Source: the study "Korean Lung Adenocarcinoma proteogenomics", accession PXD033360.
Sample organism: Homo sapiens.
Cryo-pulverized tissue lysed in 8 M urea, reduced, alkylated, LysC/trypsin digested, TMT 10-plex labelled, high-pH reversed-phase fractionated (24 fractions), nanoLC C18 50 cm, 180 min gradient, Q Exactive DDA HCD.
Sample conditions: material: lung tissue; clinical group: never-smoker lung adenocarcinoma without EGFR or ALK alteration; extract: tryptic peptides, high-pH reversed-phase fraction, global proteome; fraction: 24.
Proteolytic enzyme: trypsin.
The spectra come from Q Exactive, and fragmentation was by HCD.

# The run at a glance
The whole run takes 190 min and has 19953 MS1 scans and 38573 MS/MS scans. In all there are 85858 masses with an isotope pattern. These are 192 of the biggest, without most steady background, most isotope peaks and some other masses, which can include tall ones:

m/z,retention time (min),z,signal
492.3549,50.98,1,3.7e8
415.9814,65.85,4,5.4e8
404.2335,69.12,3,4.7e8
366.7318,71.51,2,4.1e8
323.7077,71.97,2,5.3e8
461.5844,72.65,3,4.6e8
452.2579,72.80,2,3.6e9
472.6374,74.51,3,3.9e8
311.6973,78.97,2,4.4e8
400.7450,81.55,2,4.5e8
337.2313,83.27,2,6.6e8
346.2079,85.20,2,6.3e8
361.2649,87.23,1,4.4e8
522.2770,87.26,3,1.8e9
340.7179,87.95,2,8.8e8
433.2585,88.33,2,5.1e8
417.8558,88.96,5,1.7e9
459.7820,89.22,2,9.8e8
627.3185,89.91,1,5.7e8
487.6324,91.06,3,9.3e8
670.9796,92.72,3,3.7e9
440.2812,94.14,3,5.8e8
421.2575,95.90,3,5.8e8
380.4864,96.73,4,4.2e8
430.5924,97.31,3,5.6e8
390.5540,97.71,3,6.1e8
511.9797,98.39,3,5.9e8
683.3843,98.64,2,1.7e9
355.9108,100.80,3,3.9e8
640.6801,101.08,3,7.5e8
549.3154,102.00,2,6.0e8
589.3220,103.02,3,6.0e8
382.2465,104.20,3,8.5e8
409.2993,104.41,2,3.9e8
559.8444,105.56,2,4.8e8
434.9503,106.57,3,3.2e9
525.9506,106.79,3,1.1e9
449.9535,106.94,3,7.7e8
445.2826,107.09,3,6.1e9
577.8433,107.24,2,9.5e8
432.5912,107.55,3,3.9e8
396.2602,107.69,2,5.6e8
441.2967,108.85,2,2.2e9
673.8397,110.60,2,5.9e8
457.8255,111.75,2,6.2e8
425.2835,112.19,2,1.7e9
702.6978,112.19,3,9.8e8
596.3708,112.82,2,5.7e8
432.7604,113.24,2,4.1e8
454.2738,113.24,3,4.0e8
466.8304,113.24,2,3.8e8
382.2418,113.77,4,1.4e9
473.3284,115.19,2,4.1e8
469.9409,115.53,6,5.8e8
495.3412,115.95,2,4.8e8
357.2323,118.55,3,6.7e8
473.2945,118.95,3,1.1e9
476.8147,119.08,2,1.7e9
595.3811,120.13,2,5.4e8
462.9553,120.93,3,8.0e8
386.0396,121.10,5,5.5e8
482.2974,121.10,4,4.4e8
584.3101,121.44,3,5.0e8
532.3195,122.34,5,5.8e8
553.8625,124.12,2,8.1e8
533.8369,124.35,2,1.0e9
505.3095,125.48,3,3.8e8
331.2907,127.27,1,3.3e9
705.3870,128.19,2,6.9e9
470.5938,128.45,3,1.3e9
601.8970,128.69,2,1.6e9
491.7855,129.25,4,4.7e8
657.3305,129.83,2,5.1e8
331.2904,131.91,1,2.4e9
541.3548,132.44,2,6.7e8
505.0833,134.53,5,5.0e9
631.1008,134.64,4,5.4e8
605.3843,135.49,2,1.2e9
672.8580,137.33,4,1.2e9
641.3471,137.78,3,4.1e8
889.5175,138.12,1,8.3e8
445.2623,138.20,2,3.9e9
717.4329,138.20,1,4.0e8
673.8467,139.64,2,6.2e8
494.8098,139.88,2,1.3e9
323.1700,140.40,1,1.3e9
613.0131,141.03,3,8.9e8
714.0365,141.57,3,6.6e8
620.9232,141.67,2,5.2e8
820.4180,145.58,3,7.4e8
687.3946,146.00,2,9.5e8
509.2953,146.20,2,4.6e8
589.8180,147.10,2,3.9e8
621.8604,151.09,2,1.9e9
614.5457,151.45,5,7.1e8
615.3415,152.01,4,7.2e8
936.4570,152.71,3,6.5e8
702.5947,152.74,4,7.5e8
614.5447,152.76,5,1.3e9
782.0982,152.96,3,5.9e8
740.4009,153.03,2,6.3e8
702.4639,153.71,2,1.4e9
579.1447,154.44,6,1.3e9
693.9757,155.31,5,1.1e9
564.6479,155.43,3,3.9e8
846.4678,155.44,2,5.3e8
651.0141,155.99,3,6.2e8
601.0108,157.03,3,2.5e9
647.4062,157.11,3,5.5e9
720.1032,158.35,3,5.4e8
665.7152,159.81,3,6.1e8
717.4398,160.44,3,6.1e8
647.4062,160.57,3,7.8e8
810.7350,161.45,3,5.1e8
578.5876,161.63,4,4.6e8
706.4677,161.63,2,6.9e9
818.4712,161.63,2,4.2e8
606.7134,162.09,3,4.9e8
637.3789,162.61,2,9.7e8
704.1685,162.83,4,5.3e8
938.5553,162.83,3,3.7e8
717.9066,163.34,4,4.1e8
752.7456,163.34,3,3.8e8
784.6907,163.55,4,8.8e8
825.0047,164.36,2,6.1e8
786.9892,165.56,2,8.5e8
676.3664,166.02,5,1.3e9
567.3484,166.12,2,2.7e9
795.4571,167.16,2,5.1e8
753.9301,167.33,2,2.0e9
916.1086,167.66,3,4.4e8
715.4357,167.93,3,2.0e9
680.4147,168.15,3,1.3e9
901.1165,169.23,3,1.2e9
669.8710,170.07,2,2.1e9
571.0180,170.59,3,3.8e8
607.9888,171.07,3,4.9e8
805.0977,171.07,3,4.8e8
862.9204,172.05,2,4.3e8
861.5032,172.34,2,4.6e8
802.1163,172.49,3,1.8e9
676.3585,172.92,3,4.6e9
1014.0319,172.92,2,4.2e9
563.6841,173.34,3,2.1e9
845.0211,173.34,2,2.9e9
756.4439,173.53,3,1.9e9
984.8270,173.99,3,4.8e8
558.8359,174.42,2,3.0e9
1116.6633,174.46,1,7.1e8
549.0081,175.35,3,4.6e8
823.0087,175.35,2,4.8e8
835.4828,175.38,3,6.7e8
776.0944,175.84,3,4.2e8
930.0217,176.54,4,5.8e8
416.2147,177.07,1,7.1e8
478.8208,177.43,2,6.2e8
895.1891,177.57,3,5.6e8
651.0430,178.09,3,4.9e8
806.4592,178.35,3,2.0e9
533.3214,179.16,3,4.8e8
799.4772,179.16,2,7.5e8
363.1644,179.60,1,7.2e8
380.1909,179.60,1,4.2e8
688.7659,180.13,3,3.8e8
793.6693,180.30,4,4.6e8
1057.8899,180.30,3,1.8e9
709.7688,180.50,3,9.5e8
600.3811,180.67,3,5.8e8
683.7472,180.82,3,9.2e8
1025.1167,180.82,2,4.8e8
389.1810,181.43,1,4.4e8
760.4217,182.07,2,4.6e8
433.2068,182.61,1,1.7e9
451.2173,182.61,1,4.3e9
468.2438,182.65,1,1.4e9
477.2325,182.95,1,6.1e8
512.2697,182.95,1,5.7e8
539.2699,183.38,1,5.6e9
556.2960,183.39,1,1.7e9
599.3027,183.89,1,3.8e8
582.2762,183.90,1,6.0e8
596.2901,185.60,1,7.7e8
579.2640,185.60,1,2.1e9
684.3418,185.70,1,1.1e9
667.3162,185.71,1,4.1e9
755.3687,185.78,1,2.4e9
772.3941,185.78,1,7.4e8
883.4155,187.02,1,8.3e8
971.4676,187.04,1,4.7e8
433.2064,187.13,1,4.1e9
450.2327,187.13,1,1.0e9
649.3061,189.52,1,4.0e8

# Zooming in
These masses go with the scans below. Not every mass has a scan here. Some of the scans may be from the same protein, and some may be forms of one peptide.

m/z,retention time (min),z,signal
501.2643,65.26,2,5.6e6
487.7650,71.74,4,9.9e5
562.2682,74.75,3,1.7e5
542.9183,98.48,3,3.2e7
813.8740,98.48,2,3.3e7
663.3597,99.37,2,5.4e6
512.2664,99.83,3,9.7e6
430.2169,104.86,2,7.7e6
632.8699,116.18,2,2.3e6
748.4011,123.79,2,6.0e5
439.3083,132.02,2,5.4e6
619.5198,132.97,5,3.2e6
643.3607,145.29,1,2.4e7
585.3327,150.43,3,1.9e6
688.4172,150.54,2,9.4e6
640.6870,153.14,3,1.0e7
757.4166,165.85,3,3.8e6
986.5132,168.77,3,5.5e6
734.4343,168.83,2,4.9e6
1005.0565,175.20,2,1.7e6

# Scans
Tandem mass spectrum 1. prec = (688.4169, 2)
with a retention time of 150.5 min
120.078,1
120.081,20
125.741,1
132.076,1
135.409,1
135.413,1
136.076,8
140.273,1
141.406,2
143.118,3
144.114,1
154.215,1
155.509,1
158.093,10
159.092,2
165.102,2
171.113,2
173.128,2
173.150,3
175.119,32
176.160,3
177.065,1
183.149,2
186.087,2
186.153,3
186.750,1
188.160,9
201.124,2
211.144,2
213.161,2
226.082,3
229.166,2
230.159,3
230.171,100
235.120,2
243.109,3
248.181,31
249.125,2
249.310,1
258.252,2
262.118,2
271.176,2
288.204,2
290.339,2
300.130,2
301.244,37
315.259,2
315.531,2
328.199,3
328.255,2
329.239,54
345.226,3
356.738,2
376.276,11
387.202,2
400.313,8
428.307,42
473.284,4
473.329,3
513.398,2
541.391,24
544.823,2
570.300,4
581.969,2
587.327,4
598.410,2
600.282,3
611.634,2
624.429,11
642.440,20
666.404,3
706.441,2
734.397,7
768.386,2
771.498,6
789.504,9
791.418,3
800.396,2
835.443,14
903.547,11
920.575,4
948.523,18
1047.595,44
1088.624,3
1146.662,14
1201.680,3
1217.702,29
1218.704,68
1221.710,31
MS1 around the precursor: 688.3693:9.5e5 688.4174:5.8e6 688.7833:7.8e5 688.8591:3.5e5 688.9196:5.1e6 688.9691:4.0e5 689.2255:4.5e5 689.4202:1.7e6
Candidate sequences:
- (tmt)-VVITFNQGLR (confidence 0.99)
Fragment annotation: y1 = 175.119, y2 = 288.204, y3 = 345.226, y4 = 473.284, y5 = 587.327, y6 = 734.397, y7 = 835.443, y8 = 948.523, y9 = 1047.595, b1 = 329.239, b2 = 428.307, b3 = 541.391, b4 = 642.440, b5 = 789.504, b6 = 903.547, b8 = 1088.624, y1-17 = 158.093, y2-17 = 271.176, y3-17 = 328.199, y5-17 = 570.300, b4-18 = 624.429, b5-18 = 771.498, a1 = 301.244, a2 = 400.313, a3 = 513.398, GL-28 internal = 143.118, GL internal = 171.113, QG internal = 186.087, VI internal = 213.161, NQ internal = 243.109, TF internal = 249.125, FN internal = 262.118, NQG internal = 300.130, F immonium = 120.081, cleaved tag = 230.171

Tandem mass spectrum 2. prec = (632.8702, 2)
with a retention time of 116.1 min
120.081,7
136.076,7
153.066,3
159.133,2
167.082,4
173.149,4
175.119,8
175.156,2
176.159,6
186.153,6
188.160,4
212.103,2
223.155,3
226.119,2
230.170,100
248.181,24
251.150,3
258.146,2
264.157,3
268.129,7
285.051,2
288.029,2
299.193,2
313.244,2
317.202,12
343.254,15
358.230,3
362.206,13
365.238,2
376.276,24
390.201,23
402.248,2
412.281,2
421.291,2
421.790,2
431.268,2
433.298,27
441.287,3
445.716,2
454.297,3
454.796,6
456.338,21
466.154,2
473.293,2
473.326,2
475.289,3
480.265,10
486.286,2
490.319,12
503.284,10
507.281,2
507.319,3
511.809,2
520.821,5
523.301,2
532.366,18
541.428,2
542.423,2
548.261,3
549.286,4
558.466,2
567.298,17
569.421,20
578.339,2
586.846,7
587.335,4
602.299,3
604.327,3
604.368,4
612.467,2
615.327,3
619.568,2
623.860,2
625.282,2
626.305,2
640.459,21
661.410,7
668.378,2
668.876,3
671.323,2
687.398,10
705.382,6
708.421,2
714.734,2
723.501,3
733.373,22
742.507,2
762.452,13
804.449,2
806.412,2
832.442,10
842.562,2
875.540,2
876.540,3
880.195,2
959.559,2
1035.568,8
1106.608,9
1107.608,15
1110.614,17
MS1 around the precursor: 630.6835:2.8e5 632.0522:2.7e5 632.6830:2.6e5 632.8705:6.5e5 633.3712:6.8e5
Candidate sequences:
- (tmt)-C(cam)LTEVGK(tmt) (confidence 0.99)
Fragment annotation: y1 = 376.276, y2 = 433.298, y3 = 532.366, y4 = 661.410, y5 = 762.452, y6 = 875.540, b1 = 390.201, b2 = 503.284, b3 = 604.327, b4 = 733.373, b5 = 832.442, a1 = 362.206, a2 = 475.289, a4 = 705.382, a5 = 804.449, prec-18(2+) = 623.860, cleaved tag = 230.170

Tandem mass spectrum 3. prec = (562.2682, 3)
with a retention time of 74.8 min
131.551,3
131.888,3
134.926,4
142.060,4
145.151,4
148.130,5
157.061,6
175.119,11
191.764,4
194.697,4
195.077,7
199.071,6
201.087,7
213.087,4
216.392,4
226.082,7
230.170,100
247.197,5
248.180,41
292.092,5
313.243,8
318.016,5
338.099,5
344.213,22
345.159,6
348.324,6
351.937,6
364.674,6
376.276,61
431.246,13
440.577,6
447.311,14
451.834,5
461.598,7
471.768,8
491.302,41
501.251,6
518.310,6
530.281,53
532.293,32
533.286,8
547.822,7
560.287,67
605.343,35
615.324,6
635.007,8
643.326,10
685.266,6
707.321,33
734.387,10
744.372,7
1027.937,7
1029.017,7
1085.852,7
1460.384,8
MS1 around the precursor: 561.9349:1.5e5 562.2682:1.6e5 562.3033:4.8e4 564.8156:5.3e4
Candidate sequences:
- (tmt)-NSEM(ox)ENENDK(tmt) picked at isotope +1 (confidence 0.98)
Fragment annotation: y1 = 376.276, y2 = 491.302, y3 = 605.343, y4 = 734.387, b1 = 344.213, b2 = 431.246, b3 = 560.287, b4 = 707.321, b4-64 = 643.326, a3 = 532.293, cleaved tag = 230.170

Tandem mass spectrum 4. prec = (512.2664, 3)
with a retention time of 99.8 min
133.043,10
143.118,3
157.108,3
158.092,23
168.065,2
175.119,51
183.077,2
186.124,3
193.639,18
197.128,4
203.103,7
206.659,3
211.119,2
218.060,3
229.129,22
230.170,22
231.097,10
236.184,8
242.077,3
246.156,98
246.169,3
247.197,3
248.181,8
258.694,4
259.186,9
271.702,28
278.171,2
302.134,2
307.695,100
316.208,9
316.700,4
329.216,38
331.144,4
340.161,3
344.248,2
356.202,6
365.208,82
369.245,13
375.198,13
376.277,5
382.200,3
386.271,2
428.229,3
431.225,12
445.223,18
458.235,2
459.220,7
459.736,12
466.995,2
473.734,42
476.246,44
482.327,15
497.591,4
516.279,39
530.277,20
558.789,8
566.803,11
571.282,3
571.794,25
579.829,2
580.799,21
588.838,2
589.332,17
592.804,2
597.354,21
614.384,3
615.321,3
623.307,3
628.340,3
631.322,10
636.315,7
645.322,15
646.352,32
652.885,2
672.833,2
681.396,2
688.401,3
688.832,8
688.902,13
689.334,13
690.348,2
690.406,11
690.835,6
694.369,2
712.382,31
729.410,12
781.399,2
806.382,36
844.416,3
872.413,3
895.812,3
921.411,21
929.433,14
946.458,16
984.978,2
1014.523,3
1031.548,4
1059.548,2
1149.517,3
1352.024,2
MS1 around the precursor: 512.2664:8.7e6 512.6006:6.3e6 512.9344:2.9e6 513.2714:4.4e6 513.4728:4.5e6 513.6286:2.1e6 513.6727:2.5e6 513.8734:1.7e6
Candidate sequences:
- (tmt)-RLDDC(cam)GLTEAR (confidence 0.99)
Fragment annotation: y1 = 175.119, y2 = 246.156, y3 = 375.198, y4 = 476.246, y5 = 589.332, y6 = 646.352, y7 = 806.382, y8 = 921.411, y10 = 1149.517, b1 = 386.271, b1(2+) = 193.639, b3 = 614.384, b3(2+) = 307.695, b4 = 729.410, b4(2+) = 365.208, b5(2+) = 445.223, b6 = 946.458, b6(2+) = 473.734, b7 = 1059.548, b7(2+) = 530.277, b8(2+) = 580.799, b9(2+) = 645.322, y1-18 = 157.108, y1-17 = 158.092, y2-17 = 229.129, y4-18 = 458.235, y4-17 = 459.220, y6-18 = 628.340, b2-17 = 482.327, b3-17 = 597.354, b4-17 = 712.382, b4-18(2+) = 356.202, b5-17 = 872.413, b6-17 = 929.433, b8-18(2+) = 571.794, b9-18(2+) = 636.315, a7 = 1031.548, TE-28 internal = 203.103, C(cam)G internal = 218.060, TE internal = 231.097, TEA internal = 302.134, C(cam)GL internal = 331.144, C(cam) immonium = 133.043, cleaved tag = 230.170

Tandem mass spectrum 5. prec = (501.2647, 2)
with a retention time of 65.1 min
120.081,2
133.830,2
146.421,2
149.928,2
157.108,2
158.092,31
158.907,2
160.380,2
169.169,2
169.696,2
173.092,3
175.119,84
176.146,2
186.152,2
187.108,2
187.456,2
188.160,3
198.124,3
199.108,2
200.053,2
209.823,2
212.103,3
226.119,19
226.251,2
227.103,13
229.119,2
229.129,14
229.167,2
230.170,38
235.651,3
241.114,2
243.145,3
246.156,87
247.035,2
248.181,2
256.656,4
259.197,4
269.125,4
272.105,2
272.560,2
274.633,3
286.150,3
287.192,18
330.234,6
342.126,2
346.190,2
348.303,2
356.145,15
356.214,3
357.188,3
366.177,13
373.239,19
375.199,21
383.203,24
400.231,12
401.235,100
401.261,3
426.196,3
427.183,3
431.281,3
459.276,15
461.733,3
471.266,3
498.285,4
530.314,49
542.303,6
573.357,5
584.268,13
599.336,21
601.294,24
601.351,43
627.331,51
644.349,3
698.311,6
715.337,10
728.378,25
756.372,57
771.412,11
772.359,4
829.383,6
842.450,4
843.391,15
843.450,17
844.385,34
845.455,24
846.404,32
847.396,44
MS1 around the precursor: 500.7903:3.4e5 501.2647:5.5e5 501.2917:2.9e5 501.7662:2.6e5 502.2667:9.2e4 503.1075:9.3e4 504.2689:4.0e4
Candidate sequences:
- (tmt)-GNPEEAR (confidence 0.99)
Fragment annotation: y1 = 175.119, y2 = 246.156, y3 = 375.199, y5 = 601.294, y6 = 715.337, b1 = 287.192, b2 = 401.235, b3 = 498.285, b4 = 627.331, b5 = 756.372, y1-18 = 157.108, y1-17 = 158.092, y2-17 = 229.129, y3-18 = 357.188, y5-17 = 584.268, y6-17 = 698.311, a1 = 259.197, a2 = 373.239, a4 = 599.336, a5 = 728.378, PE-28 internal = 199.108, NP internal = 212.103, PE internal = 227.103, PEE internal = 356.145, PEEA internal = 427.183, cleaved tag = 230.170

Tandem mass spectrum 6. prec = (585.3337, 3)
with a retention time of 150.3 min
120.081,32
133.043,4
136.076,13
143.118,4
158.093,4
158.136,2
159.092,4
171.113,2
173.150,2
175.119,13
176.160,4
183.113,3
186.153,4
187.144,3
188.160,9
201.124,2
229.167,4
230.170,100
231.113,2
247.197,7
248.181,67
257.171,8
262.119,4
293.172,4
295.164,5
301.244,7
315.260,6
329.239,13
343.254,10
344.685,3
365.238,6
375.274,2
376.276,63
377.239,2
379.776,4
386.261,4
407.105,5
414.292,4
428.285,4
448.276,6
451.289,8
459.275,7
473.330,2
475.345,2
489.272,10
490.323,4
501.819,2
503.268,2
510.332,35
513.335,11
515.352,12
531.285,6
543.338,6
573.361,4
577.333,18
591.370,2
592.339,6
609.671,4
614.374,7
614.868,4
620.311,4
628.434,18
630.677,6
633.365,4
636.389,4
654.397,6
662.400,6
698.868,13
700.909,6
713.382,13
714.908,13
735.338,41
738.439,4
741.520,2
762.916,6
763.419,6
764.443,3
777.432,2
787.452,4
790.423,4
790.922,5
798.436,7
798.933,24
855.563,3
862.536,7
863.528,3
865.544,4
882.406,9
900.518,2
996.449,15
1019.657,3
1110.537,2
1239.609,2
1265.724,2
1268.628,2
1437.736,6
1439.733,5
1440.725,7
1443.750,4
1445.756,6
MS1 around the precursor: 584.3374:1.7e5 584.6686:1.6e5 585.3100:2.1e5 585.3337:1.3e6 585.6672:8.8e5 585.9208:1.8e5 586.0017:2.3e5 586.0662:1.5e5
Candidate sequences:
- (tmt)-VC(cam)MDFNIIRK(tmt) (confidence 0.99)
Fragment annotation: y1 = 376.276, y4(2+) = 379.776, y6 = 1019.657, y6(2+) = 510.332, y8 = 1265.724, y8(2+) = 633.365, y9(2+) = 713.382, b1 = 329.239, b2 = 489.272, b3 = 620.311, b4 = 735.338, b5 = 882.406, b6 = 996.449, y2-17 = 515.352, y3-17 = 628.434, y4-17 = 741.520, y5-17 = 855.563, y5-17(2+) = 428.285, y6-17(2+) = 501.819, a1 = 301.244, C(cam)MD internal = 407.105, F immonium = 120.081, C(cam) immonium = 133.043, cleaved tag = 230.170

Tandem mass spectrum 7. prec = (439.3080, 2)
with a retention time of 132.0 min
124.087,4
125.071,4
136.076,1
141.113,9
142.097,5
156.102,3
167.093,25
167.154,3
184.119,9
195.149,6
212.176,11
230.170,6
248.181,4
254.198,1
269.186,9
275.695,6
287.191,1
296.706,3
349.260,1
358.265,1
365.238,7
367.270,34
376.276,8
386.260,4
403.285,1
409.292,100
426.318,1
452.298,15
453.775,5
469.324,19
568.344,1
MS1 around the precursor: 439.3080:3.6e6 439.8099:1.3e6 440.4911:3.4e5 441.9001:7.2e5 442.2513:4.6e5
Candidate sequences: none found

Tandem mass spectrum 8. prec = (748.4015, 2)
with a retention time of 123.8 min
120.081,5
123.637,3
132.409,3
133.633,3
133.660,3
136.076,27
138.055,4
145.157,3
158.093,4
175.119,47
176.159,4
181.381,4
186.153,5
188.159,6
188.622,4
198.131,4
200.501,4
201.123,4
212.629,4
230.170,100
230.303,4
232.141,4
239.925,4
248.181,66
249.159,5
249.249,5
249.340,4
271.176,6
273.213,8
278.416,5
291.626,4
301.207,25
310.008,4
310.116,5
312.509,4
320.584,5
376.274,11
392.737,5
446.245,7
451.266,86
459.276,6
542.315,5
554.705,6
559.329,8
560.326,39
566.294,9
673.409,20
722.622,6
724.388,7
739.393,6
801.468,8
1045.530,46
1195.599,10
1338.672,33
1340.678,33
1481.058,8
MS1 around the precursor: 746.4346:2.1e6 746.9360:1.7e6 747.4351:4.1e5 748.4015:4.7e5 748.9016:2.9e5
Candidate sequences:
- (tmt)-ATGTIQEDYLR (confidence 0.99)
Fragment annotation: y1 = 175.119, y3 = 451.266, y4 = 566.294, y10 = 1195.599, b1 = 301.207, b3 = 459.276, b4 = 560.326, b5 = 673.409, b6 = 801.468, b8 = 1045.530, y1-17 = 158.093, y2-17 = 271.176, b4-18 = 542.315, a1 = 273.213, prec-18(2+) = 739.393, Y immonium = 136.076, cleaved tag = 230.170

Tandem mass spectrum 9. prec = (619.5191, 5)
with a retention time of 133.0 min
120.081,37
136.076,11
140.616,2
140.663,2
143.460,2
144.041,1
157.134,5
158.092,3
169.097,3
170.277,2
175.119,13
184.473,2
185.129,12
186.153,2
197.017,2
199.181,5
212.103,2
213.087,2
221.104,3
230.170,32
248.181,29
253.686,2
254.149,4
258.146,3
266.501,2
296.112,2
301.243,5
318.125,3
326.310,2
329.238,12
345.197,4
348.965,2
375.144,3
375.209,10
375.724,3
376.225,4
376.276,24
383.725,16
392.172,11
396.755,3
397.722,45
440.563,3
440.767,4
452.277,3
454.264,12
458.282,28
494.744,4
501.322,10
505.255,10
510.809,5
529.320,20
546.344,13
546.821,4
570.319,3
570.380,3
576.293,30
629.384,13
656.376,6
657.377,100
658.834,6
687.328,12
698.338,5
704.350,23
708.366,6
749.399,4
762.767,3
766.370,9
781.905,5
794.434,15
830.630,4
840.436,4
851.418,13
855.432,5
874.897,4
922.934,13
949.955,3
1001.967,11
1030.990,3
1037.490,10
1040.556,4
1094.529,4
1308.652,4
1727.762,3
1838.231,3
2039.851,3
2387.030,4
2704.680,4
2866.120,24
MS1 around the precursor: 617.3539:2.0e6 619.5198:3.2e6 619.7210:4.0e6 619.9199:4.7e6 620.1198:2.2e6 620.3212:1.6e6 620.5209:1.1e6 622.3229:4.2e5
Candidate sequences:
- (tmt)-VEAQHILASAPTDRNLC(cam)HFQALGC(cam)R (confidence 0.99)
Fragment annotation: y1 = 175.119, y3 = 392.172, y4 = 505.255, y5 = 576.293, y6 = 704.350, y7 = 851.418, y8(2+) = 494.744, y12(2+) = 766.370, y15(2+) = 922.934, y17(2+) = 1001.967, y18(2+) = 1037.490, b1 = 329.238, b2 = 458.282, b3 = 529.320, b4 = 657.377, b5 = 794.434, b5(2+) = 397.722, b6(2+) = 454.264, b7(2+) = 510.809, y1-17 = 158.092, y2-17 = 318.125, y3-17 = 375.144, y6-17 = 687.328, a1 = 301.243, a3 = 501.322, a4 = 629.384, LA-28 internal = 157.134, AP internal = 169.097, LA internal = 185.129, F immonium = 120.081, cleaved tag = 230.170

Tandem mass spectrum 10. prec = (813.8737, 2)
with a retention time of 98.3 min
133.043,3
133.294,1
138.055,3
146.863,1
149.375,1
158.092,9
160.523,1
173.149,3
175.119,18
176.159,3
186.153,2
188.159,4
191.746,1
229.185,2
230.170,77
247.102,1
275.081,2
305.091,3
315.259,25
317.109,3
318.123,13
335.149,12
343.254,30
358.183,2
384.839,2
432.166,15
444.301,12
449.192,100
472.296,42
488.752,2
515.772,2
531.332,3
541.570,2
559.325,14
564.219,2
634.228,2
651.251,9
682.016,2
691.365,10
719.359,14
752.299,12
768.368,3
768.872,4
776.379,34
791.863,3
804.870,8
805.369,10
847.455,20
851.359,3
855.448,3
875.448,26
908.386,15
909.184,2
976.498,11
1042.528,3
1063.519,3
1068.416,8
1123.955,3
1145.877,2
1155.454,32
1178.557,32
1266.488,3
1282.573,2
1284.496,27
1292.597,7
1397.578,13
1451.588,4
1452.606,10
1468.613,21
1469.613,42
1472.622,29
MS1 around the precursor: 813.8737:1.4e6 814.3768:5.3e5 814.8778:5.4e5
Candidate sequences:
- (tmt)-LESC(cam)GVTSDNC(cam)R (confidence 0.99)
Fragment annotation: y1 = 175.119, y2 = 335.149, y3 = 449.192, y4 = 564.219, y5 = 651.251, y6 = 752.299, y7 = 851.359, y8 = 908.386, y9 = 1068.416, y10 = 1155.454, y11 = 1284.496, b1 = 343.254, b2 = 472.296, b3 = 559.325, b4 = 719.359, b5 = 776.379, b6 = 875.448, b7 = 976.498, b8 = 1063.519, b9 = 1178.557, b10 = 1292.597, y1-17 = 158.092, y2-17 = 318.123, y3-17 = 432.166, y5-17 = 634.228, y11-18 = 1266.488, a1 = 315.259, a2 = 444.301, a3 = 531.332, a4 = 691.365, a6 = 847.455, prec-18(2+) = 804.870, NC(cam) internal = 275.081, SC(cam)G internal = 305.091, SDN internal = 317.109, C(cam) immonium = 133.043, cleaved tag = 230.170, prec-18(2+)+i = 805.369

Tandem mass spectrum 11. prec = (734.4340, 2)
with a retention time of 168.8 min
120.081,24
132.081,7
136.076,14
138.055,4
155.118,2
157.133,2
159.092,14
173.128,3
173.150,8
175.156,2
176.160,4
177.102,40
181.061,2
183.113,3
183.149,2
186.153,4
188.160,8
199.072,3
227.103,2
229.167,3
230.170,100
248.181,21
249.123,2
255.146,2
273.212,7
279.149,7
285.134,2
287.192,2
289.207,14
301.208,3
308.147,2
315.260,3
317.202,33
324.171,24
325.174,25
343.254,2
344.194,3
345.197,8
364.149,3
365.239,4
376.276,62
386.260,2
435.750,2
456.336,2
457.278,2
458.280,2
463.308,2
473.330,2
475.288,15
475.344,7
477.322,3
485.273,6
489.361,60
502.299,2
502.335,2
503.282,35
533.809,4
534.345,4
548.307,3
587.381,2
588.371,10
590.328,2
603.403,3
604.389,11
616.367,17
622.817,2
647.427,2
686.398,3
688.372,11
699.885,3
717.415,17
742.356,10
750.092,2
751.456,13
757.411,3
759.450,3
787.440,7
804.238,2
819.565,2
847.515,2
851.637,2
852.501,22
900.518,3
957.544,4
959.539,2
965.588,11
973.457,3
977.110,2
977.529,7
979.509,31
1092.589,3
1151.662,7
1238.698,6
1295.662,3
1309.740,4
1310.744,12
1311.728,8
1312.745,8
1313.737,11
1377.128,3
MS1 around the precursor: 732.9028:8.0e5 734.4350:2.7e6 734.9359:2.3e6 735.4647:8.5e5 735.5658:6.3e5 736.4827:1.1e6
Candidate sequences:
- (tmt)-SWITFDLK(tmt) (confidence 0.99)
Fragment annotation: y1 = 376.276, y2 = 489.361, y3 = 604.389, y4 = 751.456, y5 = 852.501, y6 = 965.588, y7 = 1151.662, b1 = 317.202, b2 = 503.282, b3 = 616.367, b4 = 717.415, b6 = 979.509, b7 = 1092.589, b2-18 = 485.273, a1 = 289.207, a2 = 475.288, a3 = 588.371, TF internal = 249.123, TFD internal = 364.149, F immonium = 120.081, W immonium = 159.092, cleaved tag = 230.170

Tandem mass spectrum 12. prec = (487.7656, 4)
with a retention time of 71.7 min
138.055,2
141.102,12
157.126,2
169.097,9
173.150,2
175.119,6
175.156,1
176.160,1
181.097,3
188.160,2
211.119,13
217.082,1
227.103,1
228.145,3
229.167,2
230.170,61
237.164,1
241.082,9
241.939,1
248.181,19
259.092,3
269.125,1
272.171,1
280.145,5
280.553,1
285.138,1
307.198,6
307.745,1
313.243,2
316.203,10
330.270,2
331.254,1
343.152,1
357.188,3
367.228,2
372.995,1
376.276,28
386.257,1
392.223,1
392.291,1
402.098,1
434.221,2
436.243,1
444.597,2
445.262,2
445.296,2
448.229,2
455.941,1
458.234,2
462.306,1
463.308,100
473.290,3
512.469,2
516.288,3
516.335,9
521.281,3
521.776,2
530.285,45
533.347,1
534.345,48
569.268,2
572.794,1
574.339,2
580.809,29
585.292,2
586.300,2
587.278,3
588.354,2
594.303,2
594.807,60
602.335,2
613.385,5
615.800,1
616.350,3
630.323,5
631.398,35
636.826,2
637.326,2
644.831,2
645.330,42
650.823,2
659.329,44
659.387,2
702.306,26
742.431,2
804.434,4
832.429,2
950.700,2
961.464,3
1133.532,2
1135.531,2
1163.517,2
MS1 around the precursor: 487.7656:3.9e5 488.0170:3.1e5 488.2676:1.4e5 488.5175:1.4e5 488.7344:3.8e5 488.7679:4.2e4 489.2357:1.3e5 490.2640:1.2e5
Candidate sequences:
- AREETDK(tmt)EEPASK(tmt) (confidence 0.99)
Fragment annotation: y1 = 376.276, y2 = 463.308, y3 = 534.345, y4 = 631.398, y4(2+) = 316.203, b2 = 228.145, b3 = 357.188, b5 = 587.278, b6 = 702.306, b7(2+) = 530.285, b8(2+) = 594.807, b9(2+) = 659.329, y2-18 = 445.296, y3-18 = 516.335, y4-18 = 613.385, y4-18(2+) = 307.198, y5-18 = 742.431, y6-18(2+) = 436.243, b2-17 = 211.119, b5-18 = 569.268, b5-18(2+) = 285.138, b7-18(2+) = 521.281, b7-17(2+) = 521.776, b8-17(2+) = 586.300, PA-28 internal = 141.102, PA internal = 169.097, TD internal = 217.082, EP internal = 227.103, EE-18 internal = 241.082, EE internal = 259.092, DK(tmt) internal = 473.290, TDK(tmt) internal = 574.339, DK(tmt)E internal = 602.335, K(tmt)EE internal = 616.350, cleaved tag = 230.170

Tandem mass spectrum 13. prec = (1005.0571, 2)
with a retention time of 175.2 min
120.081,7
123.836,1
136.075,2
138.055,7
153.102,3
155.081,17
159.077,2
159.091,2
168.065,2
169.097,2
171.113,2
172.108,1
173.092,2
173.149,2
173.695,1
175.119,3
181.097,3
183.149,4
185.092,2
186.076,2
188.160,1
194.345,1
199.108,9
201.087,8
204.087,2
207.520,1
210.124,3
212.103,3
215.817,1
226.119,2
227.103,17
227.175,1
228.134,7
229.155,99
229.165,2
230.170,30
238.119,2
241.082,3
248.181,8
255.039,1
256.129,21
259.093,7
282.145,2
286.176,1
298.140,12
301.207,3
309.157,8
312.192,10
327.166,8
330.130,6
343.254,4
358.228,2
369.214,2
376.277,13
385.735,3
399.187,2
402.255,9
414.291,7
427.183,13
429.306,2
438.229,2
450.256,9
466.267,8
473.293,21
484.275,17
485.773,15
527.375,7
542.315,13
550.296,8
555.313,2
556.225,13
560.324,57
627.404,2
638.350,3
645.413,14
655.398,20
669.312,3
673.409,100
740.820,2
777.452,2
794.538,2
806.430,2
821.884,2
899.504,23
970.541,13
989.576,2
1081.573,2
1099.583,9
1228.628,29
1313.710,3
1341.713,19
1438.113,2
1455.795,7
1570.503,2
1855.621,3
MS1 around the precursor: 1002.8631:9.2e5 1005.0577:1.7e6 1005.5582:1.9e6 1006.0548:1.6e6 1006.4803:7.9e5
Candidate sequences:
- (tmt)-ATASLPEAEELIAPGTPI (confidence 0.99)
Fragment annotation: y2 = 229.155, y5 = 484.275, y6 = 555.313, b1 = 301.207, b2 = 402.255, b3 = 473.293, b4 = 560.324, b5 = 673.409, b7 = 899.504, b8 = 970.541, b9 = 1099.583, b10 = 1228.628, b11 = 1341.713, y3-18 = 312.192, y4-18 = 369.214, y5-18 = 466.267, b4-18 = 542.315, b5-18 = 655.398, b9-18 = 1081.573, a5 = 645.413, a11 = 1313.710, PG internal = 155.081, AS internal = 159.077, AP internal = 169.097, TP-28 internal = 171.113, TA internal = 173.092, TP-18 internal = 181.097, TP internal = 199.108, EA internal = 201.087, APG internal = 226.119, PE internal = 227.103, LI internal = 227.175, PGT-18 internal = 238.119, EE-18 internal = 241.082, PGT internal = 256.129, EE internal = 259.093, PEA internal = 298.140, APGT internal = 327.166, EAE internal = 330.130, PEAE internal = 427.183, PEAEE internal = 556.225, PEAEEL internal = 669.312, cleaved tag = 230.170

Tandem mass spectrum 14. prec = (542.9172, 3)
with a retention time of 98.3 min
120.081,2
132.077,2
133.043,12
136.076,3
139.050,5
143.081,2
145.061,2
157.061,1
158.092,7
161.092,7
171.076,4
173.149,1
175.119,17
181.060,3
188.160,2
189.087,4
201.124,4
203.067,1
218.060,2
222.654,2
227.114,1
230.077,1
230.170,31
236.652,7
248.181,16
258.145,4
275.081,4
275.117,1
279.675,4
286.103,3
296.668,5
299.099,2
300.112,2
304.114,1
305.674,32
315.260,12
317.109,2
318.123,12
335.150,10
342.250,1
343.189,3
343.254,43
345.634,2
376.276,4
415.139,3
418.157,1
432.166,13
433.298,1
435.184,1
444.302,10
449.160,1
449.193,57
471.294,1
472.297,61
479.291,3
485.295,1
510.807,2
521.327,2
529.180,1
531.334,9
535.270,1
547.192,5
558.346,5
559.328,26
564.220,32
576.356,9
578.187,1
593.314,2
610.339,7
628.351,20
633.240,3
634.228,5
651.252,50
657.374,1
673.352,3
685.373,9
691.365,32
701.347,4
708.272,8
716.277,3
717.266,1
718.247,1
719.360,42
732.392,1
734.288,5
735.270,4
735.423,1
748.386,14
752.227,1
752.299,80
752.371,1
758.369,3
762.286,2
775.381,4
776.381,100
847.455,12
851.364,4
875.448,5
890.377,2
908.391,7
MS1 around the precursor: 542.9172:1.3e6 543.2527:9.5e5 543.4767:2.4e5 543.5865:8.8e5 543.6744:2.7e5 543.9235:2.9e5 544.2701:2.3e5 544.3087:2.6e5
Same neutral mass as scan 10, at another charge and at about the same time. Shared peaks include that scan's y1, y2, y3, y4, y5, y6, y7 and y8.
Candidate sequences:
- (tmt)-LESC(cam)GVTSDNC(cam)R (confidence 0.99)
Fragment annotation: y1 = 175.119, y2 = 335.150, y3 = 449.193, y4 = 564.220, y5 = 651.252, y6 = 752.299, y7 = 851.364, y8 = 908.391, b1 = 343.254, b2 = 472.297, b3 = 559.328, b4 = 719.360, b5 = 776.381, b6 = 875.448, y1-17 = 158.092, y2-17 = 318.123, y3-17 = 432.166, y4-17 = 547.192, y5-18 = 633.240, y5-17 = 634.228, y6-18 = 734.288, y6-17 = 735.270, y8-18 = 890.377, b4-18 = 701.347, b5-18 = 758.369, a1 = 315.260, a2 = 444.302, a3 = 531.334, a4 = 691.365, a5 = 748.386, a6 = 847.455, TS-28 internal = 161.092, TS-18 internal = 171.076, TS internal = 189.087, VT internal = 201.124, SD internal = 203.067, C(cam)G internal = 218.060, DN internal = 230.077, GVT internal = 258.145, NC(cam) internal = 275.081, TSD-18 internal = 286.103, SDN-18 internal = 299.099, TSD internal = 304.114, SDN internal = 317.109, TSDN internal = 418.157, C(cam) immonium = 133.043, cleaved tag = 230.170

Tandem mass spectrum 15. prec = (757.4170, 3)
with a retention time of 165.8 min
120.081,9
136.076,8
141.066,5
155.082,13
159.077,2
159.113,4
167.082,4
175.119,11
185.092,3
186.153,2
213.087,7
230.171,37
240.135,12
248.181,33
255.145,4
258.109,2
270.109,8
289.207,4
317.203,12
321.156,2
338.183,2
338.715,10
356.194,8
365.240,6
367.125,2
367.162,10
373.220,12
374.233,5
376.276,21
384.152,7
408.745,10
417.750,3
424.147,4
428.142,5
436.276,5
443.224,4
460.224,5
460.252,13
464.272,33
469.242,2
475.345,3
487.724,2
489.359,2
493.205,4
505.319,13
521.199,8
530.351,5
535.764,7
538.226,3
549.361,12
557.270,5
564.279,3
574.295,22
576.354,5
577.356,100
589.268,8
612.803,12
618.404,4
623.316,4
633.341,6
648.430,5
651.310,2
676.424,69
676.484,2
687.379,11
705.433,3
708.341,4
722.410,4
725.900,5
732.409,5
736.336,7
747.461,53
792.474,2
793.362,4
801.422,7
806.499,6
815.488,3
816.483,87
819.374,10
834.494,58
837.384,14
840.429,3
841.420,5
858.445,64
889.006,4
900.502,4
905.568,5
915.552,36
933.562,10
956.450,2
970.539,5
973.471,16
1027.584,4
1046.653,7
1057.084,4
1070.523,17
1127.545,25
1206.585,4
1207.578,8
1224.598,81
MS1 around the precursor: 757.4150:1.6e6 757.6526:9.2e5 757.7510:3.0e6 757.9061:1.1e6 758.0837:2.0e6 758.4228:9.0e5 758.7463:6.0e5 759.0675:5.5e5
Candidate sequences:
- (tmt)-SFLVASVLPGPDGNINSPTR (confidence 0.99)
Fragment annotation: y1 = 175.119, y3 = 373.220, y4 = 460.252, y5 = 574.295, y6 = 687.379, y7 = 801.422, y8 = 858.445, y9 = 973.471, y10 = 1070.523, y10(2+) = 535.764, y11 = 1127.545, y11(2+) = 564.279, y12 = 1224.598, y12(2+) = 612.803, b1 = 317.203, b2 = 464.272, b3 = 577.356, b4 = 676.424, b5 = 747.461, b6 = 834.494, b7 = 933.562, b8 = 1046.653, y3-17 = 356.194, y4-17 = 443.224, y5-17 = 557.270, y8-18 = 840.429, y8-17 = 841.420, y9-17 = 956.450, y12-18 = 1206.585, y12-17 = 1207.578, b6-18 = 816.483, b7-18 = 915.552, a1 = 289.207, a2 = 436.276, a3 = 549.361, a4 = 648.430, a6 = 806.499, a7 = 905.568, AS-18 internal = 141.066, PG internal = 155.082, AS internal = 159.077, SP-18 internal = 167.082, SP internal = 185.092, PD internal = 213.087, GPD internal = 270.109, PGPD internal = 367.162, PDGN internal = 384.152, PGPDGN internal = 538.226, F immonium = 120.081, cleaved tag = 230.171

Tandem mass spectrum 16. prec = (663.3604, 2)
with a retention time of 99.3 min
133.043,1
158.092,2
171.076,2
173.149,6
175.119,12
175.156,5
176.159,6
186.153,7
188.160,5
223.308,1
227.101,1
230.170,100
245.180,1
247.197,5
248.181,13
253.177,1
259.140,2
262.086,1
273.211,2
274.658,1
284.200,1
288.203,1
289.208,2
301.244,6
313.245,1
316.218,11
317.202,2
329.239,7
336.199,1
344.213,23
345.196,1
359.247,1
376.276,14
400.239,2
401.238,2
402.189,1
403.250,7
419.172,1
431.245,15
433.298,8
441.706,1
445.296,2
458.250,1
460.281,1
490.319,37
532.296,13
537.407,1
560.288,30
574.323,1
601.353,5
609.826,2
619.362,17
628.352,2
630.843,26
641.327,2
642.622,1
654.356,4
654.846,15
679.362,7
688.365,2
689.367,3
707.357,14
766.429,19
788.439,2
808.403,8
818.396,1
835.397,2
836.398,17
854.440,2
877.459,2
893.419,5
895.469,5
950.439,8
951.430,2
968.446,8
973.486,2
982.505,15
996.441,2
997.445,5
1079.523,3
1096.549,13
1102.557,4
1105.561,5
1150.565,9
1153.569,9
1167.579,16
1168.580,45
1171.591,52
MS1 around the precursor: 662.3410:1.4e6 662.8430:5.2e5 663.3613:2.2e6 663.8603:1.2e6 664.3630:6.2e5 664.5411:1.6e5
Candidate sequences:
- (tmt)-NSEFEGGK(tmt) (confidence 0.99)
Fragment annotation: y1 = 376.276, y2 = 433.298, y3 = 490.319, y4 = 619.362, y5 = 766.429, y6 = 895.469, y7 = 982.505, b1 = 344.213, b2 = 431.245, b3 = 560.288, b4 = 707.357, b5 = 836.398, b6 = 893.419, b7 = 950.439, y1-17 = 359.247, y4-18 = 601.353, y6-18 = 877.459, b5-18 = 818.396, a1 = 316.218, a2 = 403.250, a3 = 532.296, a4 = 679.362, a5 = 808.403, prec-18(2+) = 654.356, prec-17(2+) = 654.846, cleaved tag = 230.170

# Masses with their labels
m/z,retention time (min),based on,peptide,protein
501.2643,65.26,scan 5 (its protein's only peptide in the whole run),(tmt)-GNPEEAR,BDH2 (rests on one peptide)
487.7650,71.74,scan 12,AREETDK(tmt)EEPASK(tmt),SSB
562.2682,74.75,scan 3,(tmt)-NSEM(ox)ENENDK(tmt) picked at isotope +1,APPL2
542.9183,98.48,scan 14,(tmt)-LESC(cam)GVTSDNC(cam)R,RNH1
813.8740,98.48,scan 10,(tmt)-LESC(cam)GVTSDNC(cam)R,RNH1
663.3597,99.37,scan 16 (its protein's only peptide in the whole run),(tmt)-NSEFEGGK(tmt),NUP88 (rests on one peptide)
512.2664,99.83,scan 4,(tmt)-RLDDC(cam)GLTEAR,RNH1
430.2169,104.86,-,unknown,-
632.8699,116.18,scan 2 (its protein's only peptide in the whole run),(tmt)-C(cam)LTEVGK(tmt),MPHOSPH10 (rests on one peptide)
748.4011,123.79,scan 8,(tmt)-ATGTIQEDYLR,MYL12A (or a close relative)
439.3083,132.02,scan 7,unknown,-
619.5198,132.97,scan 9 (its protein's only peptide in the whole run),(tmt)-VEAQHILASAPTDRNLC(cam)HFQALGC(cam)R,PYCR3 (rests on one peptide)
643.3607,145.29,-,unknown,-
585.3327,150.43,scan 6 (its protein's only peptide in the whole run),(tmt)-VC(cam)MDFNIIRK(tmt),IARS1 (rests on one peptide)
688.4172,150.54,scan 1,(tmt)-VVITFNQGLR,ACSS1
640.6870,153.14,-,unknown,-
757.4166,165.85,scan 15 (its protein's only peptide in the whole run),(tmt)-SFLVASVLPGPDGNINSPTR,POGZ (rests on one peptide)
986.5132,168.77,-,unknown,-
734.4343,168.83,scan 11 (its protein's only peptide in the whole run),(tmt)-SWITFDLK(tmt),CD4 (rests on one peptide)
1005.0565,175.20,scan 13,(tmt)-ATASLPEAEELIAPGTPI,APPL2

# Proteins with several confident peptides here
- Scans 3 and 13: 2 peptides of DCC-interacting protein 13-beta (APPL2, Q8NEU8). These scans cover residues 419-428 and 433-450 of its 664 residues.
- Scans 4, 10 and 14: 2 peptides of Ribonuclease inhibitor (RNH1, P13489). These scans cover residues 34-44 and 206-217 of its 461 residues.